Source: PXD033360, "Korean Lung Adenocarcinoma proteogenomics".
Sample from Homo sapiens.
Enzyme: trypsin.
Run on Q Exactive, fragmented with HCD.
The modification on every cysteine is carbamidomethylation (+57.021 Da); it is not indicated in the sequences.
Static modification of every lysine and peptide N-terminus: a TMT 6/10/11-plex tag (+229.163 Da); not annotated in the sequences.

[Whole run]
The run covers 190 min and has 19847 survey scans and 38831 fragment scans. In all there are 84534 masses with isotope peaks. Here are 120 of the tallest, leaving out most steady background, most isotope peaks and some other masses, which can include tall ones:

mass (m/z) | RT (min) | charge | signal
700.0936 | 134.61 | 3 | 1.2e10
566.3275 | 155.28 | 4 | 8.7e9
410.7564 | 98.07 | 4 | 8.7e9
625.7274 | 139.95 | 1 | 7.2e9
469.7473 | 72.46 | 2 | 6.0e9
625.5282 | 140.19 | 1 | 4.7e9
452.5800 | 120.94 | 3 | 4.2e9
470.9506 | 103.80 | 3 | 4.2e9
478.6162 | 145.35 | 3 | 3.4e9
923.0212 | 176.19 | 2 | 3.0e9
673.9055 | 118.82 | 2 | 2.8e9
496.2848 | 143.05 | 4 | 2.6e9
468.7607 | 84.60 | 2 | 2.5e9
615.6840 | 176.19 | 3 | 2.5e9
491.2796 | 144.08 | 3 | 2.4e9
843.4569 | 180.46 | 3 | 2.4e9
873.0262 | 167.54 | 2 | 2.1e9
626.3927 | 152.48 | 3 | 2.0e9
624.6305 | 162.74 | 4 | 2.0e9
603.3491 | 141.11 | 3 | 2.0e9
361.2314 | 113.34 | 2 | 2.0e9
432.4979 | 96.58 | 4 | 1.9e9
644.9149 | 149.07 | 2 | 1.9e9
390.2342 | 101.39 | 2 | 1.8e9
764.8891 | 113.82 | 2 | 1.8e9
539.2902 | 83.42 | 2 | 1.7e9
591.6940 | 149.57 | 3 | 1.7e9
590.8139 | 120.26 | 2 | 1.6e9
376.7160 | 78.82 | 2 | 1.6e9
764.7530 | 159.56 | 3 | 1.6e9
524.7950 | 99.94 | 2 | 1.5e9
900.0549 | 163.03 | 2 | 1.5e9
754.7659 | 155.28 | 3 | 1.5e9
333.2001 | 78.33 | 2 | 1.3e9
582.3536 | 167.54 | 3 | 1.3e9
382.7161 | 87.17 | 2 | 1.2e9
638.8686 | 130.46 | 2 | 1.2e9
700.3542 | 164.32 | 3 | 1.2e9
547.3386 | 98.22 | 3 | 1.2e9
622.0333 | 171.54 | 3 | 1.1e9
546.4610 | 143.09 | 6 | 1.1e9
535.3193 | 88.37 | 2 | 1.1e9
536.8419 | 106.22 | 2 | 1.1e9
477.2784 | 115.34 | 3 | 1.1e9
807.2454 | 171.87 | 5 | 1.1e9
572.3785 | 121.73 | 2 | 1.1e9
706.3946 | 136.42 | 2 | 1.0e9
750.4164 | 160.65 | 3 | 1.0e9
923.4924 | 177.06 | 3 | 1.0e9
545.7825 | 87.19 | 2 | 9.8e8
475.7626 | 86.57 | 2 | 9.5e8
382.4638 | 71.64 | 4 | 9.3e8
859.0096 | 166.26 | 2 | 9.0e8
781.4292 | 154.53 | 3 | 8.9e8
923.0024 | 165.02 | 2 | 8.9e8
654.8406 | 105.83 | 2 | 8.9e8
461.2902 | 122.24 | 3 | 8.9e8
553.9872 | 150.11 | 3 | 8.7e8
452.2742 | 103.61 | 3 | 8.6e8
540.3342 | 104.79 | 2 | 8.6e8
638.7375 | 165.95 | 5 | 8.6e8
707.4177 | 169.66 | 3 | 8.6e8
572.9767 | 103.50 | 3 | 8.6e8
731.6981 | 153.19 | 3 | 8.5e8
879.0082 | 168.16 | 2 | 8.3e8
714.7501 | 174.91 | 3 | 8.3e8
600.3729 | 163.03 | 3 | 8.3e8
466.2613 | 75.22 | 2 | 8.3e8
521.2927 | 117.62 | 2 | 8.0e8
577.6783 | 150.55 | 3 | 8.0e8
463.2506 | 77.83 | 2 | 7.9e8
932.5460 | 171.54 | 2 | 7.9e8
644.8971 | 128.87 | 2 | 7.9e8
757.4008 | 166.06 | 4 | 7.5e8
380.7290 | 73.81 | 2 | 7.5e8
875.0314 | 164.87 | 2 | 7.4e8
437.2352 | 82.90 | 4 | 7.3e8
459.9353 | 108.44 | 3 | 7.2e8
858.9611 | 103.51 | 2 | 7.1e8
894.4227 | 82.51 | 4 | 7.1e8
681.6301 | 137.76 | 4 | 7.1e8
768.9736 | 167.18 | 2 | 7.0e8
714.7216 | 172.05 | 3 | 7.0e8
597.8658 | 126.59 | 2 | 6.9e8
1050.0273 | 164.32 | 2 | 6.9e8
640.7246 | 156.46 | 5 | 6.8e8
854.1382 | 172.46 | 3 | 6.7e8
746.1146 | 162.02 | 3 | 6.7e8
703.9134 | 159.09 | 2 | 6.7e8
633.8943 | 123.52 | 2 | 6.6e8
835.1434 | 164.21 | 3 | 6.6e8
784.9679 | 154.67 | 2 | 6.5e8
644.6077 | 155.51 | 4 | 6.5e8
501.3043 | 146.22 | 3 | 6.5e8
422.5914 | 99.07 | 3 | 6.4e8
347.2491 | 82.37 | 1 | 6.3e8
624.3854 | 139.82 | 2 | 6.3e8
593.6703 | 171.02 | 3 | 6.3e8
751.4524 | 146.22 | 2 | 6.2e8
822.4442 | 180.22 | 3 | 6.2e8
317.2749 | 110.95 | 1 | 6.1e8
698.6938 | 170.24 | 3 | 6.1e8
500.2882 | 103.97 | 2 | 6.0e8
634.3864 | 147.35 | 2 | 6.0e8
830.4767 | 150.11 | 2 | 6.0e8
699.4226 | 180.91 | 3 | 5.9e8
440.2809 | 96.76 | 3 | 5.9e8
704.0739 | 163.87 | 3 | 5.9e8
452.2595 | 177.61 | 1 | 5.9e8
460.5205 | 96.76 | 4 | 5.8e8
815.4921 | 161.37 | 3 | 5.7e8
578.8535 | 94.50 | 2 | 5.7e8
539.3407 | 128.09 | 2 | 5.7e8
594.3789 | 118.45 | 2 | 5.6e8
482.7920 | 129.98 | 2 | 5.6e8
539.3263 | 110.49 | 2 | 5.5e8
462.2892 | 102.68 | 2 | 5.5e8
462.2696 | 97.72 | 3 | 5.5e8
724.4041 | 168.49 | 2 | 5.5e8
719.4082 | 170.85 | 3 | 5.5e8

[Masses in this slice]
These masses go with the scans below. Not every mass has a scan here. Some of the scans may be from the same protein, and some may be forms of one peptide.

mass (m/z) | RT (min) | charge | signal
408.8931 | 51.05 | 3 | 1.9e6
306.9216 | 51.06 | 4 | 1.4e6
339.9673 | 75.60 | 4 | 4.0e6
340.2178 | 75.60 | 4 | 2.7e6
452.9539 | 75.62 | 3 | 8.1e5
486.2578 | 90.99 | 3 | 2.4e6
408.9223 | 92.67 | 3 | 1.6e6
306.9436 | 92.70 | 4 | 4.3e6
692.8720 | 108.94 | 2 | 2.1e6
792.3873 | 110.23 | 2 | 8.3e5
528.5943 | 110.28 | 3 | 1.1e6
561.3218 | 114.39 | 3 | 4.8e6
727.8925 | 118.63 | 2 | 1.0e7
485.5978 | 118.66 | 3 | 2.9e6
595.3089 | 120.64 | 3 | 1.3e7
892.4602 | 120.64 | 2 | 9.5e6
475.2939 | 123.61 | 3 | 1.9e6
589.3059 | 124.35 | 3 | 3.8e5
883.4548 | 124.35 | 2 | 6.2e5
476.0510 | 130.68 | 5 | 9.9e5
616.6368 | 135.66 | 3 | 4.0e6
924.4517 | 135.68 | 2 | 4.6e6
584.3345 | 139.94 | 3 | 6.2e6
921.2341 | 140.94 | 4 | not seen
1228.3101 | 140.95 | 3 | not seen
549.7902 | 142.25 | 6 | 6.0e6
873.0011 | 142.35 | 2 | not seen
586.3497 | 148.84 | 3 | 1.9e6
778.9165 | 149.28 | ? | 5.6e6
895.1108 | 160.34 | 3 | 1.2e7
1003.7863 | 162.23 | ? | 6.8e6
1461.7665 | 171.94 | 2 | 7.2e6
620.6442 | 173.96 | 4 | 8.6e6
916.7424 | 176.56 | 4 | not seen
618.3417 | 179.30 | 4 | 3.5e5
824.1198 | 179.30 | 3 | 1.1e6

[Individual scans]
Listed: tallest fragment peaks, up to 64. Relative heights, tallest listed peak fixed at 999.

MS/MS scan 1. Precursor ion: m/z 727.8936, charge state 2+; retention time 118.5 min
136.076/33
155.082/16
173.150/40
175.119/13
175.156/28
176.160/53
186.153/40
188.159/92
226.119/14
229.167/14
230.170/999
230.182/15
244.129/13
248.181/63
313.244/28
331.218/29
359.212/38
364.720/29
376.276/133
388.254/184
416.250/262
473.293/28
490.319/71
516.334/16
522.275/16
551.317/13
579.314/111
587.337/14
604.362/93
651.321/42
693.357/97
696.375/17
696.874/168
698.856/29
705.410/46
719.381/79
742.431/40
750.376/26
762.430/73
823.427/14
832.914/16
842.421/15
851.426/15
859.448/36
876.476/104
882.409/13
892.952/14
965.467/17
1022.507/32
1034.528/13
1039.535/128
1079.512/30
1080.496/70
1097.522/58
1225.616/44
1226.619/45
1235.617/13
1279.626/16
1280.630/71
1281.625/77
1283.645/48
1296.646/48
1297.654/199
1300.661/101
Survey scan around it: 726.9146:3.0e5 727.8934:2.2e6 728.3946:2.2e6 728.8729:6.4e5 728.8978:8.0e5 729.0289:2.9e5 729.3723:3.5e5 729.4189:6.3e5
Ranked matches:
1) WYNGTNNK 99%
Identified fragments:
376.276	y1
490.319	y2
604.362	y3
705.410	y4
762.430	y5
876.476	y6
1039.535	y7
416.250	b1
579.314	b2
693.357	b3
750.376	b4
851.426	b5
965.467	b6
1079.512	b7
473.293	y2-NH3
587.337	y3-NH3
859.448	y6-NH3
1022.507	y7-NH3
388.254	a1
551.317	a2
823.427	a5
719.381	p-NH3^2
136.076	Imm-Y
230.170	cleaved tag

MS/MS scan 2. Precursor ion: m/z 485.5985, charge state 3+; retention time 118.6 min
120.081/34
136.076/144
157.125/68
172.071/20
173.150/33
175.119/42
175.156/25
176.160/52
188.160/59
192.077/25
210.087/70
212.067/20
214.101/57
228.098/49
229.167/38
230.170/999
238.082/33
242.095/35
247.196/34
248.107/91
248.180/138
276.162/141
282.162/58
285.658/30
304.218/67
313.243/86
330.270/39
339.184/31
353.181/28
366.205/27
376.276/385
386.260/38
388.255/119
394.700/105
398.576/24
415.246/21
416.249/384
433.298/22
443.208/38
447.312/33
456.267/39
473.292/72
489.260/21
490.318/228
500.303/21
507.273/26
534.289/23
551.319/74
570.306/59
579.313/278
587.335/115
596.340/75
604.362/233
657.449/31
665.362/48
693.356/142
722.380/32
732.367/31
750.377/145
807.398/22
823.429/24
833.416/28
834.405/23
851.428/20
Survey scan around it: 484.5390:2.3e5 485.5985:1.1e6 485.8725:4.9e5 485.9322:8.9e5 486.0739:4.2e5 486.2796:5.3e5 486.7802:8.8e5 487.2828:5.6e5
The same neutral mass as scan 1, at another charge and at about the same time. Shared peaks include that scan's b1, b2, b3, b4, b5, y1, y2 and y3.
Ranked matches:
1) WYNGTNNK 99%
Identified fragments:
376.276	y1
490.318	y2
604.362	y3
416.249	b1
579.313	b2
693.356	b3
750.377	b4
851.428	b5
473.292	y2-NH3
587.335	y3-NH3
732.367	b4-H2O
833.416	b5-H2O
834.405	b5-NH3
388.255	a1
551.319	a2
665.362	a3
722.380	a4
823.429	a5
172.071	NG internal
136.076	Imm-Y
230.170	cleaved tag

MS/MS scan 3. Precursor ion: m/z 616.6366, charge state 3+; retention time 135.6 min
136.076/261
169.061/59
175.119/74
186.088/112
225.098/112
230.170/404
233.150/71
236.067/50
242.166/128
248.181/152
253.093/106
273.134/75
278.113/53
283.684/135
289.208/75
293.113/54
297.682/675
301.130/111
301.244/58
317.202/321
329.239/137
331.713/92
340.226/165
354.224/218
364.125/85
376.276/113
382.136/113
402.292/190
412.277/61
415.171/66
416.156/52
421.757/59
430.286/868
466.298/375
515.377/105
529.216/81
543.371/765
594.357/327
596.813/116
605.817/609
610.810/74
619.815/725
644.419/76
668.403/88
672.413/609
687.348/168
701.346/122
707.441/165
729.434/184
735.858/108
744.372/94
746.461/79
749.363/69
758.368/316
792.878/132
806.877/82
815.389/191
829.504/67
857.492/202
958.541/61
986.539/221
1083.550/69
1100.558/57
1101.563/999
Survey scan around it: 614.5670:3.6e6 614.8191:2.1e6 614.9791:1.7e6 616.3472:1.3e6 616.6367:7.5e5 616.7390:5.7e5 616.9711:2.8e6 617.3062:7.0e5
Ranked matches:
1) SLLEGQEDHYNNLS 99%
Identified fragments:
317.202	b1
430.286	b2
543.371	b3
672.413	b4
729.434	b5
857.492	b6
986.539	b7
1101.563	b8
619.815	b9^2
701.346	b10^2
758.368	b11^2
815.389	b12^2
412.277	b2-H2O
1083.550	b8-H2O
610.810	b9-H2O^2
749.363	b11-H2O^2
806.877	b12-NH3^2
289.208	a1
402.292	a2
515.377	a3
644.419	a4
829.504	a6
958.541	a7
186.088	GQ internal
225.098	DH-CO internal
253.093	DH internal
273.134	HY-CO internal
278.113	YN internal
301.130	HY internal
364.125	EDH-H2O internal
382.136	EDH internal
415.171	HYN internal
416.156	DHY internal
529.216	HYNN internal
136.076	Imm-Y
230.170	cleaved tag

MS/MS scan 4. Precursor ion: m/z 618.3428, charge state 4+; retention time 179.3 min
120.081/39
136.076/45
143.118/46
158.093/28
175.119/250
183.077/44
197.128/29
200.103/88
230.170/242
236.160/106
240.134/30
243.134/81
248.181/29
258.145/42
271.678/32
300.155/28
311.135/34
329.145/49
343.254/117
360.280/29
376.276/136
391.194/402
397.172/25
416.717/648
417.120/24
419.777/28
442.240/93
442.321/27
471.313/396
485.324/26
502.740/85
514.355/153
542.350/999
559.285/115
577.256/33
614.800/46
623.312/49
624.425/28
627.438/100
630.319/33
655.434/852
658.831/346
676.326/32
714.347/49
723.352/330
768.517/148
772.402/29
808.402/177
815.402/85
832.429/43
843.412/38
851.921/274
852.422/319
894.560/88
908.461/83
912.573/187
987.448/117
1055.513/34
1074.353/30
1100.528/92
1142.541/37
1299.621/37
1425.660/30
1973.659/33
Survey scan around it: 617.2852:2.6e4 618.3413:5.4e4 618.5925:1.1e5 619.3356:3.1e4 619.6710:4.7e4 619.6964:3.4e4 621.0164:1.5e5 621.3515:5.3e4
Ranked matches:
1) IQALISGIEAQLGDVRADSER 99%
Identified fragments:
175.119	y1
391.194	y3
577.256	y5
832.429	y7
416.717	y7^2
502.740	y9^2
559.285	y10^2
623.312	y11^2
658.831	y12^2
723.352	y13^2
808.402	y15^2
851.921	y16^2
908.461	y17^2
343.254	b1
471.313	b2
542.350	b3
655.434	b4
768.517	b5
912.573	b7
158.093	y1-NH3
815.402	y7-NH3
987.448	y9-NH3
1100.528	y10-NH3
614.800	y11-NH3^2
1299.621	y12-NH3
714.347	y13-H2O^2
843.412	y16-NH3^2
894.560	b7-H2O
514.355	a3
627.438	a4
200.103	QA internal
240.134	ISG-H2O internal
243.134	IE internal
258.145	ISG internal
300.155	GIE internal
311.135	EAQ-H2O internal
329.145	EAQ internal
442.240	DVRA internal
230.170	cleaved tag
852.422	y16^2 13C

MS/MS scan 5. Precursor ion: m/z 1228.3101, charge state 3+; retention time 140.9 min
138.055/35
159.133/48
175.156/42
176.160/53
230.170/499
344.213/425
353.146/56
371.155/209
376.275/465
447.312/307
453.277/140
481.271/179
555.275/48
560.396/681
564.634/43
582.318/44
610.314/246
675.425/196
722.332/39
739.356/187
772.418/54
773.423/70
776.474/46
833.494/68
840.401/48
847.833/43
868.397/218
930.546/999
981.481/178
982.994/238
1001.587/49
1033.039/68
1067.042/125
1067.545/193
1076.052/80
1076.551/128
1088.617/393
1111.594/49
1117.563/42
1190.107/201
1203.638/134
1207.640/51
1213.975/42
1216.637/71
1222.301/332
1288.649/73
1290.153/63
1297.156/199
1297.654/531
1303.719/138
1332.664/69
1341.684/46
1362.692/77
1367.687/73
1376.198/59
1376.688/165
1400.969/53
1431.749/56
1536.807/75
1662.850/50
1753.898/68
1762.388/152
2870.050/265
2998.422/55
Ranked matches:
1) NHEEEISTLRGQVGGQVSVEVDSAPGTDLAK via the M+2 peak 99%
Identified fragments:
376.275	y1
447.312	y2
560.396	y3
675.425	y4
776.474	y5
833.494	y6
930.546	y7
1001.587	y8
1088.617	y9
1203.638	y10
1431.749	y12
344.213	b1
481.271	b2
610.314	b3
739.356	b4
868.397	b5
981.481	b6
982.994	b16^2
1076.052	b18^2
1190.107	b20^2
1297.156	b22^2
1376.198	b24^2
722.332	b4-NH3
1067.042	b18-H2O^2
1067.545	b18-NH3^2
1288.649	b22-NH3^2
1367.687	b24-NH3^2
453.277	a2
582.318	a3
840.401	a5
371.155	DSAP internal
555.275	PGTDLA internal
230.170	cleaved tag
1076.551	b18^2 13C
1297.654	b22^2 13C
1376.688	b24^2 13C

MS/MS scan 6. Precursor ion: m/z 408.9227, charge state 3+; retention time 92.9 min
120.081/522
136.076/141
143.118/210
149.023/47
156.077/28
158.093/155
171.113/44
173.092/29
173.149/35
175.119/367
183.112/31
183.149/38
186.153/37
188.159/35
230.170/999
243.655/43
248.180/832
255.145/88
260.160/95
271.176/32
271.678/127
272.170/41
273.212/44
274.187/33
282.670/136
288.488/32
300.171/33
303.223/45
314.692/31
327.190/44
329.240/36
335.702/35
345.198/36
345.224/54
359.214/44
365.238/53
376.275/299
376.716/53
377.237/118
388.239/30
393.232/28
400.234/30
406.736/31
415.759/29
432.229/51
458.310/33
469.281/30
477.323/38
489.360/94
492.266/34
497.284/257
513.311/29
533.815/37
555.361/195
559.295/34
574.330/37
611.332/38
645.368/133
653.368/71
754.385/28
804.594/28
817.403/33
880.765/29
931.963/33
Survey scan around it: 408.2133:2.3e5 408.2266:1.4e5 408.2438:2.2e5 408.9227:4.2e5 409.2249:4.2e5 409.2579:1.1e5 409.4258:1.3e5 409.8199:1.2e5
Ranked matches:
1) FHRPIGLR 99%
Identified fragments:
175.119	y1
345.224	y3
458.310	y4
555.361	y5
377.237	b1
335.702	b3^2
469.281	b6^2
158.093	y1-NH3
271.176	y2-NH3
653.368	b3-NH3
327.190	b3-NH3^2
120.081	Imm-F
230.170	cleaved tag

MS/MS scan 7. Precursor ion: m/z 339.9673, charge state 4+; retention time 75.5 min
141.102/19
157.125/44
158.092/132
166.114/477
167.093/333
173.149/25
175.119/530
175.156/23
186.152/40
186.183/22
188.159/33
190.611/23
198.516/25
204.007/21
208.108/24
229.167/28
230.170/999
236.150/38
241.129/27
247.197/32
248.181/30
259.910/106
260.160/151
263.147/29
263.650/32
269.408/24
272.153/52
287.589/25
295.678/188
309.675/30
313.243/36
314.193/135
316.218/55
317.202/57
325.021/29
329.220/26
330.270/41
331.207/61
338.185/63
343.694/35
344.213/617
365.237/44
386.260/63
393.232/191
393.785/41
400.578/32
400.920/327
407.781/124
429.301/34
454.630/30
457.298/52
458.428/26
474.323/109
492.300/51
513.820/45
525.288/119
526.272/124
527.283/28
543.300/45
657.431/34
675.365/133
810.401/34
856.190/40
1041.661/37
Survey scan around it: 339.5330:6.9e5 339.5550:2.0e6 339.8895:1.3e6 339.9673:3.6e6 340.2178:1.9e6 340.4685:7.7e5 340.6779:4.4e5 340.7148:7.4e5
Ranked matches:
1) NLKPDRR 85%
Identified fragments:
175.119	y1
166.114	y2^2
543.300	y4
272.153	y4^2
344.213	b1
457.298	b2
407.781	b3^2
513.820	b5^2
158.092	y1-NH3
314.193	y2-NH3
525.288	y4-H2O
526.272	y4-NH3
263.147	y4-H2O^2
316.218	a1
429.301	a2
230.170	cleaved tag

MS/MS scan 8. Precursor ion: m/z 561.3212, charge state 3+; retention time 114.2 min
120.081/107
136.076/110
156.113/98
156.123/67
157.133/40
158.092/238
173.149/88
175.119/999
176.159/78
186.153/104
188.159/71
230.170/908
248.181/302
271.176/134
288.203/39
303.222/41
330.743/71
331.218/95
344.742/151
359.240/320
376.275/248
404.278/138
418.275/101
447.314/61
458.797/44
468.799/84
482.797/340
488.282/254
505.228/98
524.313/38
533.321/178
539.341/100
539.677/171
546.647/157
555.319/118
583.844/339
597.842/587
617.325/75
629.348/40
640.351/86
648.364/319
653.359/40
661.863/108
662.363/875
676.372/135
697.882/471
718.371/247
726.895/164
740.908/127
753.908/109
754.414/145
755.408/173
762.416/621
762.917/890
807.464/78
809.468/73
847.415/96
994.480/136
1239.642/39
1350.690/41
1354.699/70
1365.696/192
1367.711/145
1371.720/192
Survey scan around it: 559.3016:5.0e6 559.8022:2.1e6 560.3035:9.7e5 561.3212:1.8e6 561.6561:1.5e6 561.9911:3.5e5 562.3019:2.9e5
Ranked matches:
1) TKFETEQ(+0.98)ALR 99%
Identified fragments:
175.119	y1
288.203	y2
359.240	y3
488.282	y4
617.325	y5
718.371	y6
847.415	y7
994.480	y8
676.372	y9^2
331.218	b1
344.742	b2^2
418.275	b3^2
482.797	b4^2
533.321	b5^2
597.842	b6^2
662.363	b7^2
697.882	b8^2
158.092	y1-NH3
271.176	y2-NH3
524.313	b5-H2O^2
653.359	b7-H2O^2
303.222	a1
555.319	p-H2O^3
120.081	Imm-F
230.170	cleaved tag

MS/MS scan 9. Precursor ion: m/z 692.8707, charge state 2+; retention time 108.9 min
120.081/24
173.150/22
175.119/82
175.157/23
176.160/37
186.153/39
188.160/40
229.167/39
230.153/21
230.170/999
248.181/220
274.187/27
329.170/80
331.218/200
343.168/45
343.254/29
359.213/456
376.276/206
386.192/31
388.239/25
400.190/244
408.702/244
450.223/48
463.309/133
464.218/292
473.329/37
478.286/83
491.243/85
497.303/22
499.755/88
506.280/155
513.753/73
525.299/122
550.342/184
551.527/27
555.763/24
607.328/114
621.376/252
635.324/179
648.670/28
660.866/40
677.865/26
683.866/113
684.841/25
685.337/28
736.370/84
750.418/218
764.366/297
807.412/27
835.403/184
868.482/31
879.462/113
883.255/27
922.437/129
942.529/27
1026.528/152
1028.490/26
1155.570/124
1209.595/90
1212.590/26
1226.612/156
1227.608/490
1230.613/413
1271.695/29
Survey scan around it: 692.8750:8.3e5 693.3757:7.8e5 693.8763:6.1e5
Ranked matches:
1) EFEEASSK 99%
Identified fragments:
376.276	y1
463.309	y2
550.342	y3
621.376	y4
750.418	y5
879.462	y6
1026.528	y7
359.213	b1
506.280	b2
635.324	b3
764.366	b4
835.403	b5
922.437	b6
331.218	a1
478.286	a2
607.328	a3
736.370	a4
807.412	a5
683.866	p-H2O^2
120.081	Imm-F
230.170	cleaved tag

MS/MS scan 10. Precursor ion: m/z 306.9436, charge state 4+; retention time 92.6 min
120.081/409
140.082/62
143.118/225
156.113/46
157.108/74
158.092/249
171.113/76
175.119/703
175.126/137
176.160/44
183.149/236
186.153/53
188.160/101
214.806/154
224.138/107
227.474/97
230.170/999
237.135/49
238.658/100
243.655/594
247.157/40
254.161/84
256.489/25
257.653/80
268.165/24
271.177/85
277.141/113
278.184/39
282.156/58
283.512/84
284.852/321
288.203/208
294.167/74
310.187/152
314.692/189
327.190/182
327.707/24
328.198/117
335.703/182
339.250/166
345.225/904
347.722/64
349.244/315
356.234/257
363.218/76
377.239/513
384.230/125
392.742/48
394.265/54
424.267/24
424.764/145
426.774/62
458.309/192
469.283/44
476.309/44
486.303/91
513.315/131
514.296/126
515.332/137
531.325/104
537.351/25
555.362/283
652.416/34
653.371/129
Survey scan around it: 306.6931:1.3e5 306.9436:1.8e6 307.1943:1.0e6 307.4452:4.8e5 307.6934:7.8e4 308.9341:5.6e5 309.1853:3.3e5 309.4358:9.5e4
The same neutral mass as scan 6, at another charge and at about the same time. The peaks in common include that scan's b1, b3^2, b6^2, y1, y3, y4 and y5.
Ranked matches:
1) FHRPIGLR 99%
Identified fragments:
175.119	y1
288.203	y2
345.225	y3
458.309	y4
555.362	y5
278.184	y5^2
356.234	y6^2
424.764	y7^2
283.512	y7^3
377.239	b1
514.296	b2
257.653	b2^2
335.703	b3^2
224.138	b3^3
384.230	b4^2
256.489	b4^3
469.283	b6^2
157.108	y1-H2O
158.092	y1-NH3
271.177	y2-NH3
328.198	y3-NH3
347.722	y6-NH3^2
653.371	b3-NH3
327.190	b3-NH3^2
349.244	a1
486.303	a2
143.118	IG-CO internal
171.113	IG internal
254.161	RP internal
268.165	PIG internal
294.167	HR internal
424.267	RPIG internal
120.081	Imm-F
230.170	cleaved tag

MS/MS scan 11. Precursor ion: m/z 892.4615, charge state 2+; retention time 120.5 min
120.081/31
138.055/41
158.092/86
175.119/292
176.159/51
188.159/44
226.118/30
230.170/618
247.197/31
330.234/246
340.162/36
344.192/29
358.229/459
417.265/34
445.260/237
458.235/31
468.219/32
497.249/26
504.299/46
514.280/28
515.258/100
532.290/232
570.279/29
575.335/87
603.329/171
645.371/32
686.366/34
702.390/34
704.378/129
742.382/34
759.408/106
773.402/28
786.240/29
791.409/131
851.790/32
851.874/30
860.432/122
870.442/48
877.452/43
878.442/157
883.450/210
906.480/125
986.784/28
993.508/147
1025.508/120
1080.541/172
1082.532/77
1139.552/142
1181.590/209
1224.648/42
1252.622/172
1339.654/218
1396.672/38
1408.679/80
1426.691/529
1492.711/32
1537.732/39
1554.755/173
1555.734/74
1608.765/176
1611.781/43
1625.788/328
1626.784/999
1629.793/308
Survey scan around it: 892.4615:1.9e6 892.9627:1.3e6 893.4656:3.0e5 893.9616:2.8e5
Ranked matches:
1) QSSATSSFGGLGGGSVR 99%
Identified fragments:
175.119	y1
645.371	y7
702.390	y8
759.408	y9
906.480	y10
993.508	y11
1080.541	y12
1181.590	y13
1339.654	y15
1426.691	y16
358.229	b1
445.260	b2
532.290	b3
603.329	b4
704.378	b5
791.409	b6
878.442	b7
1025.508	b8
1082.532	b9
1139.552	b10
158.092	y1-NH3
344.192	y3-NH3
458.235	y5-NH3
742.382	y9-NH3
1408.679	y16-H2O
514.280	b3-H2O
686.366	b5-H2O
773.402	b6-H2O
860.432	b7-H2O
1492.711	b15-H2O
330.234	a1
417.265	a2
504.299	a3
575.335	a4
883.450	p-H2O^2
120.081	Imm-F
230.170	cleaved tag

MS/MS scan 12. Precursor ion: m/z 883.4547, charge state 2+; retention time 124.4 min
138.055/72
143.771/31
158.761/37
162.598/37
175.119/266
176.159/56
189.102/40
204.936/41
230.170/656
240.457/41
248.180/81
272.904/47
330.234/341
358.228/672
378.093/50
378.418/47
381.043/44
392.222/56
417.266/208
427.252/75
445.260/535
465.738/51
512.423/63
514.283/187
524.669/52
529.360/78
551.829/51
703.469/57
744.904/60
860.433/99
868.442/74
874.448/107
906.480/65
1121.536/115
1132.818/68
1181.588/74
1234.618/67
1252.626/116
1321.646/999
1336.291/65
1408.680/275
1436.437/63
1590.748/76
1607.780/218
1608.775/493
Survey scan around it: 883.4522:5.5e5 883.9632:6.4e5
Against scan 11, this peptide measures about 18.01 Da lighter. Shared peaks include scan 11's b1, b2, y1, y10 and y13. Moved by the same mass: scan 11's b3 to 514.283, b7 to 860.433, b10 to 1121.536, y15 to 1321.646, y16 to 1408.680.
Ranked matches:
1) QSS(-18.01)ATSSFGGLGGGSVR 85%
Identified fragments:
175.119	y1
906.480	y10
1181.588	y13
1252.626	y14
1321.646	y15
1408.680	y16
358.228	b1
445.260	b2
514.283	b3
860.433	b7
1121.536	b10
1234.618	b11
427.252	b2-H2O
330.234	a1
417.266	a2
874.448	p-H2O^2
230.170	cleaved tag

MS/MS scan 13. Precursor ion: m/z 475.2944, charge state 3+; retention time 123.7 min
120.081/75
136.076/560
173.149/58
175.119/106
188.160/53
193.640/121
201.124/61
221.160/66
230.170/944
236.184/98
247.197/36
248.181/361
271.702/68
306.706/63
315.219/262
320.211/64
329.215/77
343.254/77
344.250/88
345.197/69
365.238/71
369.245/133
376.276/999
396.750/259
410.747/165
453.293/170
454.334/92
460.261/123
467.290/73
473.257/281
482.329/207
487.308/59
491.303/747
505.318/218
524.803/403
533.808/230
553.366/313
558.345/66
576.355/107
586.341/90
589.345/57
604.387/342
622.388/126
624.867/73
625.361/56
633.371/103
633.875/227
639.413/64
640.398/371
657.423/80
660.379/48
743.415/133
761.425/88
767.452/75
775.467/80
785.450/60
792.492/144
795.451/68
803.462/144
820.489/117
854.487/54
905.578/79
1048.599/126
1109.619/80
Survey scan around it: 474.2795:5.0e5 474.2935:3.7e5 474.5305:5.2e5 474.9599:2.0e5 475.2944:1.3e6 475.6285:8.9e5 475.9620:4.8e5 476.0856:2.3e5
Ranked matches:
1) RLASYLDK 99%
Identified fragments:
376.276	y1
491.303	y2
604.387	y3
767.452	y4
854.487	y5
193.640	b1^2
657.423	b4
329.215	b4^2
820.489	b5
410.747	b5^2
467.290	b6^2
1048.599	b7
524.803	b7^2
482.329	b2-NH3
553.366	b3-NH3
639.413	b4-H2O
640.398	b4-NH3
320.211	b4-H2O^2
803.462	b5-NH3
792.492	a5
136.076	Imm-Y
230.170	cleaved tag

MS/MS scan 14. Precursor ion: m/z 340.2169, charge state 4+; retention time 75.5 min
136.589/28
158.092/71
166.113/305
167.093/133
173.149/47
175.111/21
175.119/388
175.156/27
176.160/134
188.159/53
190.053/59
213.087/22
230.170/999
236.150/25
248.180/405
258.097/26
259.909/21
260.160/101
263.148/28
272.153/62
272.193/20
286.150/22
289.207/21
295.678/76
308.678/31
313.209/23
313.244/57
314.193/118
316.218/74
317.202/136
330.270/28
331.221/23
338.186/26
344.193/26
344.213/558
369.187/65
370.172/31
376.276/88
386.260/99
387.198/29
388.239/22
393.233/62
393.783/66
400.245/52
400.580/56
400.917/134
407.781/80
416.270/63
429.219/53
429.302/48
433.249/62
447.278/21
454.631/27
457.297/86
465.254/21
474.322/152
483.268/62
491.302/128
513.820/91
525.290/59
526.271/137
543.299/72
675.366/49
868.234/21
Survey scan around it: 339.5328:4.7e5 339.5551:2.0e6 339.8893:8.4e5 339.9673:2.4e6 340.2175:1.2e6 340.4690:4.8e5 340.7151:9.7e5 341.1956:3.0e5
Ranked matches:
1) NLKPDRR via the M+1 peak 98%
Identified fragments:
175.119	y1
331.221	y2
166.113	y2^2
543.299	y4
272.153	y4^2
344.213	b1
457.297	b2
407.781	b3^2
513.820	b5^2
158.092	y1-NH3
313.209	y2-H2O
314.193	y2-NH3
429.219	y3-NH3
525.290	y4-H2O
526.271	y4-NH3
263.148	y4-H2O^2
316.218	a1
429.302	a2
369.187	PDR internal
230.170	cleaved tag

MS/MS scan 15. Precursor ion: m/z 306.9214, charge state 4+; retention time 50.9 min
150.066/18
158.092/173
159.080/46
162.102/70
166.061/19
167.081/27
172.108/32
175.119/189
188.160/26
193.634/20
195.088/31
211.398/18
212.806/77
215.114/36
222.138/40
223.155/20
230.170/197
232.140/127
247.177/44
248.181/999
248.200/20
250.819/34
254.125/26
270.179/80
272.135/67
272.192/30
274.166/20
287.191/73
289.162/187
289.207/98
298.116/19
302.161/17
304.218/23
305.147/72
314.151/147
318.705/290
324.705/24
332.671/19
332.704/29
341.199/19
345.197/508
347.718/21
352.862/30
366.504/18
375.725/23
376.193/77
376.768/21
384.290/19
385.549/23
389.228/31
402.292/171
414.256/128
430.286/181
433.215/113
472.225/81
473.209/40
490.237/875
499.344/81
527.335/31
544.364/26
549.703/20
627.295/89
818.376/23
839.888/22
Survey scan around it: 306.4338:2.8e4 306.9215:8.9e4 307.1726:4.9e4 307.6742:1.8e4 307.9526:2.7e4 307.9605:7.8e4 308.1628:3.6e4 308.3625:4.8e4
Ranked matches:
1) APSIHGGSGGR 99%
Identified fragments:
175.119	y1
232.140	y2
289.162	y3
376.193	y4
433.215	y5
490.237	y6
627.295	y7
314.151	y7^2
158.092	y1-NH3
215.114	y2-NH3
272.135	y3-NH3
472.225	y6-H2O
473.209	y6-NH3
305.147	y7-H2O^2
230.170	cleaved tag

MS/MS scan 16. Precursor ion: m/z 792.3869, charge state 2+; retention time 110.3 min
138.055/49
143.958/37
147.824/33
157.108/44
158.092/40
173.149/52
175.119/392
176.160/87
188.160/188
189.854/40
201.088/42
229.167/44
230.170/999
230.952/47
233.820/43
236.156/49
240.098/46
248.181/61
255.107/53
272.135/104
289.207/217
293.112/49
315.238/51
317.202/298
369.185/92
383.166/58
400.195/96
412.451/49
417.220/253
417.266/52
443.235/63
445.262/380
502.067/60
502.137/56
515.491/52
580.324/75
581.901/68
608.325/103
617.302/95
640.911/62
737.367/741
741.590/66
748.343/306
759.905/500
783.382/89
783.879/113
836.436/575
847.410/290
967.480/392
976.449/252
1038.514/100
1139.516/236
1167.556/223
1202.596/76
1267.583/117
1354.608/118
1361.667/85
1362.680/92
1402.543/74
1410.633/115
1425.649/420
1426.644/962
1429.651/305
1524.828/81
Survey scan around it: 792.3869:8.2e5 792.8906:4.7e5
Ranked matches:
1) SQYEVMAEQNR 99%
Identified fragments:
175.119	y1
417.220	y3
617.302	y5
748.343	y6
847.410	y7
976.449	y8
1139.516	y9
1267.583	y10
317.202	b1
445.262	b2
608.325	b3
737.367	b4
836.436	b5
967.480	b6
1038.514	b7
1167.556	b8
157.108	y1-H2O
158.092	y1-NH3
272.135	y2-NH3
400.195	y3-NH3
289.207	a1
417.266	a2
580.324	a3
783.382	p-H2O^2
783.879	p-NH3^2
201.088	AE internal
293.112	YE internal
230.170	cleaved tag

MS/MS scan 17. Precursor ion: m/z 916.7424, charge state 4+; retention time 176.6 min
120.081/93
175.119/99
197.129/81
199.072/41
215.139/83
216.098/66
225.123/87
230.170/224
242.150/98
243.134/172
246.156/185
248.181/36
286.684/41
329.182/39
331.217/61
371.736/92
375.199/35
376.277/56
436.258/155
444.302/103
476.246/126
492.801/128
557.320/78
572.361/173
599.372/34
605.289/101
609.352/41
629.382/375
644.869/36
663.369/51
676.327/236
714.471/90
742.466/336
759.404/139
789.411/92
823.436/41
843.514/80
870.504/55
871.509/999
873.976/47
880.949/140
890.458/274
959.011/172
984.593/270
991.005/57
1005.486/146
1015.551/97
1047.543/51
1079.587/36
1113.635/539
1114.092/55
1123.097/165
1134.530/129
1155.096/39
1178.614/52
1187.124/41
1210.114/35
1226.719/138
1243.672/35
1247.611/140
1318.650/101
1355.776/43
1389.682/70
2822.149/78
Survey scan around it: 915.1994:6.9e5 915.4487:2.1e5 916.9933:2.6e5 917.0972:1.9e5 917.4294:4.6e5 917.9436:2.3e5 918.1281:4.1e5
Ranked matches:
1) TLQGLEIELQSQLSM(+15.99)KAALEDTLAETEAR via the M+1 peak 85%
2) TLQGLEIELQ(+0.98)SQLSM(+15.99)KAALEDTLAETEAR 10%
Identified fragments (best match):
175.119	y1
246.156	y2
375.199	y3
476.246	y4
605.289	y5
676.327	y6
789.411	y7
890.458	y8
1005.486	y9
1134.530	y10
1247.611	y11
1318.650	y12
1389.682	y13
873.976	y14^2
991.005	y16^2
1047.543	y17^2
1155.096	y19^2
331.217	b1
444.302	b2
572.361	b3
629.382	b4
742.466	b5
871.509	b6
984.593	b7
1113.635	b8
1226.719	b9
959.011	y16-CH4SO^2
1015.551	y17-CH4SO^2
1123.097	y19-CH4SO^2
1210.114	y20-H2O^2
714.471	a5
843.514	a6
197.129	TL-H2O internal
215.139	TL internal
216.098	QS internal
225.123	LE-H2O internal
242.150	LQ internal
243.134	LE internal
329.182	LQS internal
663.369	SM(+15.99)KA internal
230.170	cleaved tag

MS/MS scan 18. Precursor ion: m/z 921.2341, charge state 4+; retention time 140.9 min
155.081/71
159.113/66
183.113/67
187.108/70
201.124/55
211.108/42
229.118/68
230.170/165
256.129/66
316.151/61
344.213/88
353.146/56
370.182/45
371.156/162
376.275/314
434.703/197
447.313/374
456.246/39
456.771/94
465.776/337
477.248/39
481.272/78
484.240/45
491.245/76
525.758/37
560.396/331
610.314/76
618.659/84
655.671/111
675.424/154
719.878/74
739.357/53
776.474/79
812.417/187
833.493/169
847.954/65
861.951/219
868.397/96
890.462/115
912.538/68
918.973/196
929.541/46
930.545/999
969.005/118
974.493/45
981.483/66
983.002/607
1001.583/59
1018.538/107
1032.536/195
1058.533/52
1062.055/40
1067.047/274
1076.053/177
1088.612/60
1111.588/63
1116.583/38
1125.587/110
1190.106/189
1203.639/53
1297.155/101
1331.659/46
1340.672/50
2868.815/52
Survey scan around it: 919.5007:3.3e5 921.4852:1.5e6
Ranked matches:
1) NHEEEISTLRGQVGGQVSVEVDSAPGTDLAK via the M+1 peak 99%
Identified fragments:
376.275	y1
447.313	y2
560.396	y3
675.424	y4
776.474	y5
833.493	y6
930.545	y7
465.776	y7^2
1001.583	y8
1088.612	y9
1203.639	y10
344.213	b1
481.272	b2
610.314	b3
739.357	b4
370.182	b4^2
868.397	b5
434.703	b5^2
981.483	b6
491.245	b6^2
719.878	b10^2
812.417	b12^2
861.951	b13^2
890.462	b14^2
918.973	b15^2
983.002	b16^2
655.671	b16^3
1032.536	b17^2
1076.053	b18^2
1125.587	b19^2
1190.106	b20^2
1297.155	b22^2
1340.672	b23^2
912.538	y7-H2O
456.771	y7-H2O^2
525.758	b7-H2O^2
974.493	b16-NH3^2
1067.047	b18-H2O^2
1116.583	b19-H2O^2
1331.659	b23-H2O^2
155.081	PG internal
159.113	VS-CO internal
183.113	IS-H2O internal
187.108	VS internal
201.124	IS internal
211.108	VE-H2O internal
229.118	VE internal
256.129	SAP internal
316.151	SVE internal
371.156	DSAP internal
484.240	PGTDL internal
230.170	cleaved tag

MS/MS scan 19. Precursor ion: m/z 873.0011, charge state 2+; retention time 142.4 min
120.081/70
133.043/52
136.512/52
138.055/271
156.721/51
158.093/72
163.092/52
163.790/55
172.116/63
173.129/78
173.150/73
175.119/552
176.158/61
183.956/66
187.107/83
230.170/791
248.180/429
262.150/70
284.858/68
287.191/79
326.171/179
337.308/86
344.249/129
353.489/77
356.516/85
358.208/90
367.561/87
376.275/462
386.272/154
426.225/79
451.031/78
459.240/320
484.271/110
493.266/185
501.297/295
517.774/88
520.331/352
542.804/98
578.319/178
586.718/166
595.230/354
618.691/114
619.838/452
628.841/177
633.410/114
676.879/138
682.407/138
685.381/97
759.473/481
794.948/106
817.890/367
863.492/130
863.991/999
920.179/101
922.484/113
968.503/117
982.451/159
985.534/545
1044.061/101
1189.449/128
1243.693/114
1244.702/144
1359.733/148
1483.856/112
Ranked matches: no peptide assigned

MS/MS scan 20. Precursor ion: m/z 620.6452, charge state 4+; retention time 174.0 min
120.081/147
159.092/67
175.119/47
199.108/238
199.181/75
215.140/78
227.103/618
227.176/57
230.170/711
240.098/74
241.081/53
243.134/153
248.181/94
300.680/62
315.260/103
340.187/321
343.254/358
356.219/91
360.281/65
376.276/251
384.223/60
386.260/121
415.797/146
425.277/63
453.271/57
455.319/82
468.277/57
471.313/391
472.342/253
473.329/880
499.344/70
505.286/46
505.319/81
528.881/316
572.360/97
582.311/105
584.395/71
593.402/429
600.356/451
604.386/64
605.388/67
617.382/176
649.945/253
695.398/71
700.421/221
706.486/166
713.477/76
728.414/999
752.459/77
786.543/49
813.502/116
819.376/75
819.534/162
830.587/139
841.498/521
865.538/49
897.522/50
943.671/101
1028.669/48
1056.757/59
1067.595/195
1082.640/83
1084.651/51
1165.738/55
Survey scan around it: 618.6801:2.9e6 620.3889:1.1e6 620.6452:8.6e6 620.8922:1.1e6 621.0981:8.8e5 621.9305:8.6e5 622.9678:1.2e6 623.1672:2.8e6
Ranked matches:
1) LQEQLPELLEIIKPK via the M+1 peak 99%
Identified fragments:
376.276	y1
473.329	y2
830.587	y3
415.797	y3^2
943.671	y4
472.342	y4^2
1056.757	y5
528.881	y5^2
593.402	y6^2
649.945	y7^2
706.486	y8^2
819.534	y10^2
343.254	b1
471.313	b2
600.356	b3
728.414	b4
841.498	b5
1067.595	b7
455.319	y2-H2O
315.260	a1
572.360	a3
700.421	a4
813.502	a5
199.108	PE-CO internal
199.181	LL-CO internal
215.140	EL-CO internal
227.103	PE internal
227.176	LL internal
243.134	EL internal
340.187	LPE internal
356.219	ELL internal
453.271	LPEL internal
582.311	PELLE internal
695.398	PELLEI internal
713.477	EIIK internal
230.170	cleaved tag

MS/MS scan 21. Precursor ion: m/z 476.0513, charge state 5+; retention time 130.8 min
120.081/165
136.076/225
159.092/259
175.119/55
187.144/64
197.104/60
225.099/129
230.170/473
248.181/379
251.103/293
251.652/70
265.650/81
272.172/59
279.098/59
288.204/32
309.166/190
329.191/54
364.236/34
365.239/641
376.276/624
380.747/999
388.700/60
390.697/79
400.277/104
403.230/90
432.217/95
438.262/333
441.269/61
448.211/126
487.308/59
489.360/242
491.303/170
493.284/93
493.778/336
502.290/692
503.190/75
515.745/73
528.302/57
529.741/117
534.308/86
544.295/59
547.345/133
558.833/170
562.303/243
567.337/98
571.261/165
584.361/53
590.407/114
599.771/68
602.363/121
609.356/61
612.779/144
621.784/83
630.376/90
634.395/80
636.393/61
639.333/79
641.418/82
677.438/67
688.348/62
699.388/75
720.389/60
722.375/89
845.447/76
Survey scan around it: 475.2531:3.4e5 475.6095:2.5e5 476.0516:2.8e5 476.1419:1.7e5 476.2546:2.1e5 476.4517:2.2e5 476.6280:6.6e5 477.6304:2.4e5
Ranked matches:
1) DYSHYYTTIQDLRDK 99%
Identified fragments:
376.276	y1
491.303	y2
380.747	y4^2
438.262	y5^2
502.290	y6^2
558.833	y7^2
609.356	y8^2
448.211	b5^2
529.741	b6^2
630.376	y3-NH3
493.284	y6-H2O^2
493.778	y6-NH3^2
571.261	b7-H2O^2
621.784	b8-H2O^2
197.104	SH-CO internal
225.099	SH internal
251.103	YS internal
136.076	Imm-Y
230.170	cleaved tag

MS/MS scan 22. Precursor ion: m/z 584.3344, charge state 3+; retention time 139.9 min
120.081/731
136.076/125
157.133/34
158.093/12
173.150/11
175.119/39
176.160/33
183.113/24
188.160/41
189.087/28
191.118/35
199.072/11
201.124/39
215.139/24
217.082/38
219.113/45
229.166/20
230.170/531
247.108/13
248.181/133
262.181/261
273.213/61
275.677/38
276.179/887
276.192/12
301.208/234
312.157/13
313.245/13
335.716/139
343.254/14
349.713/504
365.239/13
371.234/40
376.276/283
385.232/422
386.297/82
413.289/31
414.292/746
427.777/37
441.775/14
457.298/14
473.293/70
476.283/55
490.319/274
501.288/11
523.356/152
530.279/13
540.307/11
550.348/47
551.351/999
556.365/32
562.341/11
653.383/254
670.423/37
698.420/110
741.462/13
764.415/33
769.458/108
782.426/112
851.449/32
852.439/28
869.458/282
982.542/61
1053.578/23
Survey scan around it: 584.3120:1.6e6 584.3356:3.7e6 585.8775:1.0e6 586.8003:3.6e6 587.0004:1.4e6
Ranked matches:
1) ALHFAISEYNK 99%
Identified fragments:
376.276	y1
490.319	y2
653.383	y3
782.426	y4
869.458	y5
982.542	y6
1053.578	y7
301.208	b1
414.292	b2
551.351	b3
276.179	b3^2
698.420	b4
349.713	b4^2
769.458	b5
385.232	b5^2
441.775	b6^2
473.293	y2-NH3
764.415	y4-H2O
851.449	y5-H2O
852.439	y5-NH3
476.283	b7-H2O^2
273.213	a1
386.297	a2
523.356	a3
670.423	a4
741.462	a5
183.113	IS-H2O internal
189.087	SE-CO internal
191.118	FA-CO internal
199.072	SE-H2O internal
201.124	IS internal
217.082	SE internal
219.113	FA internal
120.081	Imm-F
136.076	Imm-Y
230.170	cleaved tag

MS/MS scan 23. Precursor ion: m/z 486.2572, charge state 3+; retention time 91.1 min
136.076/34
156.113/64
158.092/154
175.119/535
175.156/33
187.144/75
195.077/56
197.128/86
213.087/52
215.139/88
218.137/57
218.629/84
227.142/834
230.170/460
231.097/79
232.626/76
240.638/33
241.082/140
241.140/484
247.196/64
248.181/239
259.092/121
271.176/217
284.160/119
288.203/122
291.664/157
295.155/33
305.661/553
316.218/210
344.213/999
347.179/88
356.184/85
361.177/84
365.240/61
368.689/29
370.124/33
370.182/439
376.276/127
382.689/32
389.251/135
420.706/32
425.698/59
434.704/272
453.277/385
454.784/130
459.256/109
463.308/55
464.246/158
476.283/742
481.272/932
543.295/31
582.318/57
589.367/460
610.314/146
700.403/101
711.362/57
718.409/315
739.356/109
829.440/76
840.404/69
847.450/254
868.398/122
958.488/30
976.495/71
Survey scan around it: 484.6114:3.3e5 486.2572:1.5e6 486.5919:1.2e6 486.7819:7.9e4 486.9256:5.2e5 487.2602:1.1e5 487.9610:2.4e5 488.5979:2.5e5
Ranked matches:
1) NHEEEISTLR 99%
Identified fragments:
175.119	y1
288.203	y2
389.251	y3
476.283	y4
589.367	y5
718.409	y6
847.450	y7
976.495	y8
344.213	b1
481.272	b2
241.140	b2^2
610.314	b3
305.661	b3^2
739.356	b4
370.182	b4^2
868.398	b5
434.704	b5^2
158.092	y1-NH3
271.176	y2-NH3
459.256	y4-NH3
700.403	y6-H2O
829.440	y7-H2O
958.488	y8-H2O
464.246	b2-NH3
232.626	b2-NH3^2
361.177	b4-H2O^2
425.698	b5-H2O^2
316.218	a1
453.277	a2
582.318	a3
711.362	a4
840.404	a5
187.144	TL-CO internal
197.128	TL-H2O internal
215.139	TL internal
231.097	EE-CO internal
241.082	EE-H2O internal
259.092	EE internal
230.170	cleaved tag

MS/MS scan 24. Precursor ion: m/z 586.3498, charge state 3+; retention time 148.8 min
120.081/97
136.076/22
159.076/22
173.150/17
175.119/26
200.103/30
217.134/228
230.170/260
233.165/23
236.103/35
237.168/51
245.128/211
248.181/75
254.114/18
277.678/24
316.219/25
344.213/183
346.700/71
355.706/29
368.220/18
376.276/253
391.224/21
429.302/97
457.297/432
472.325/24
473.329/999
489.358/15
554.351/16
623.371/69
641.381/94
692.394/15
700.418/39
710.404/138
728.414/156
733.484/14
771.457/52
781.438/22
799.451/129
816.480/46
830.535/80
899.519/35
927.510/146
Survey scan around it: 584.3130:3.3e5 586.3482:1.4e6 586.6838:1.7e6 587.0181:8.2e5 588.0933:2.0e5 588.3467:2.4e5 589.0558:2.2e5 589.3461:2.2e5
Ranked matches:
1) NLPSSAQPFIPK 99%
Identified fragments:
376.276	y1
473.329	y2
237.168	y2^2
733.484	y4
830.535	y5
344.213	b1
457.297	b2
554.351	b3
641.381	b4
728.414	b5
799.451	b6
927.510	b7
623.371	b4-H2O
710.404	b5-H2O
781.438	b6-H2O
316.219	a1
429.302	a2
700.418	a5
771.457	a6
899.519	a7
159.076	SA internal
200.103	AQ internal
217.134	PF-CO internal
245.128	PF internal
120.081	Imm-F
230.170	cleaved tag

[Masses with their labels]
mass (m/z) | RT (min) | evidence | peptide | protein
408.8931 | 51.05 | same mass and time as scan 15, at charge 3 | APSIHGGSGGR | KRT19 (or a close relative)
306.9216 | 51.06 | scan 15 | APSIHGGSGGR | KRT19 (or a close relative)
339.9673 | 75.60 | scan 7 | NLKPDRR | ANK1
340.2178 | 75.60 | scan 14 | NLKPDRR via the M+1 peak | ANK1
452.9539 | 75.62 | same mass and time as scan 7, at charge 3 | NLKPDRR | ANK1
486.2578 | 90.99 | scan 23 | NHEEEISTLR | KRT19 (or a close relative)
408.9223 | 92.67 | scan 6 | FHRPIGLR | ANK1
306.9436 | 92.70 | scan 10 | FHRPIGLR | ANK1
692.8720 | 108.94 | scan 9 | EFEEASSK | RPRD2
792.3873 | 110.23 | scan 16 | SQYEVMAEQNR | KRT19 (or a close relative)
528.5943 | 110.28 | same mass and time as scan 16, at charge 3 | SQYEVMAEQNR | KRT19 (or a close relative)
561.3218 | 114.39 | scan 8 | TKFETEQ(+0.98)ALR | KRT19 (or a close relative)
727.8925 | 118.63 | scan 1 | WYNGTNNK | GOT1
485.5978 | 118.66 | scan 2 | WYNGTNNK | GOT1
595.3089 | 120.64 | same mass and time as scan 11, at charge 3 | QSSATSSFGGLGGGSVR | KRT19 (or a close relative)
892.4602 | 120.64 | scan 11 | QSSATSSFGGLGGGSVR | KRT19 (or a close relative)
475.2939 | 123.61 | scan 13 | RLASYLDK | KRT19 (or a close relative)
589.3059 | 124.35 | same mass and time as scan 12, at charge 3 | QSS(-18.01)ATSSFGGLGGGSVR | KRT19 (or a close relative)
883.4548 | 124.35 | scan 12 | QSS(-18.01)ATSSFGGLGGGSVR | KRT19 (or a close relative)
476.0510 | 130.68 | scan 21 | DYSHYYTTIQDLRDK | KRT19 (or a close relative)
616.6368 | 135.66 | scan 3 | SLLEGQEDHYNNLS | KRT19 (or a close relative)
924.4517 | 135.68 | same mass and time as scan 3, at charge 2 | SLLEGQEDHYNNLS | KRT19 (or a close relative)
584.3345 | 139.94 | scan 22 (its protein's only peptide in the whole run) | ALHFAISEYNK | CST4 (or a close relative) (rests on one peptide)
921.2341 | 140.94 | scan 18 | NHEEEISTLRGQVGGQVSVEVDSAPGTDLAK via the M+1 peak | KRT19 (or a close relative)
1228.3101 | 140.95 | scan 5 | NHEEEISTLRGQVGGQVSVEVDSAPGTDLAK via the M+2 peak | KRT19 (or a close relative)
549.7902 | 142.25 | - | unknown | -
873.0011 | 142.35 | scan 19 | unknown | -
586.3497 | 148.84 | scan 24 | NLPSSAQPFIPK | RPRD2
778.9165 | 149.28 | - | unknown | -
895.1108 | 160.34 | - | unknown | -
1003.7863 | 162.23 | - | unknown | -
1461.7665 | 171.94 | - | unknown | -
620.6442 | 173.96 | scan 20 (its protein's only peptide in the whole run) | LQEQLPELLEIIKPK via the M+1 peak | COG2 (rests on one peptide)
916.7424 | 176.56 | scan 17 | TLQGLEIELQSQLSM(+15.99)KAALEDTLAETEAR via the M+1 peak | KRT19 (or a close relative)
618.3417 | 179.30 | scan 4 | IQALISGIEAQLGDVRADSER | KRT19 (or a close relative)
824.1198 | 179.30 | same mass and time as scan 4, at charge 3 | IQALISGIEAQLGDVRADSER | KRT19 (or a close relative)

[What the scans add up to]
- Scans 3, 4, 5, 8, 11, 12, 13, 15, 16, 17, 18, 21 and 23: 11 peptides of Keratin, type I cytoskeletal 19 (KRT19, P08727). These scans cover residues 8-24, 33-43, 90-97, 126-140, 167-176, 217-247, 254-264, 302-330, 338-358 and 382-395 of its 400 residues. 2 of the peptides could also come from a close relative.
- Scans 6, 7, 10 and 14: 2 peptides of Ankyrin-1 (ANK1, P16157). These scans cover residues 1141-1148 and 1492-1498 of its 1881 residues.
- Scans 9 and 24: 2 peptides of Regulation of nuclear pre-mRNA domain-containing protein 2 (RPRD2, Q5VT52). These scans cover residues 242-249 and 577-588 of its 1461 residues.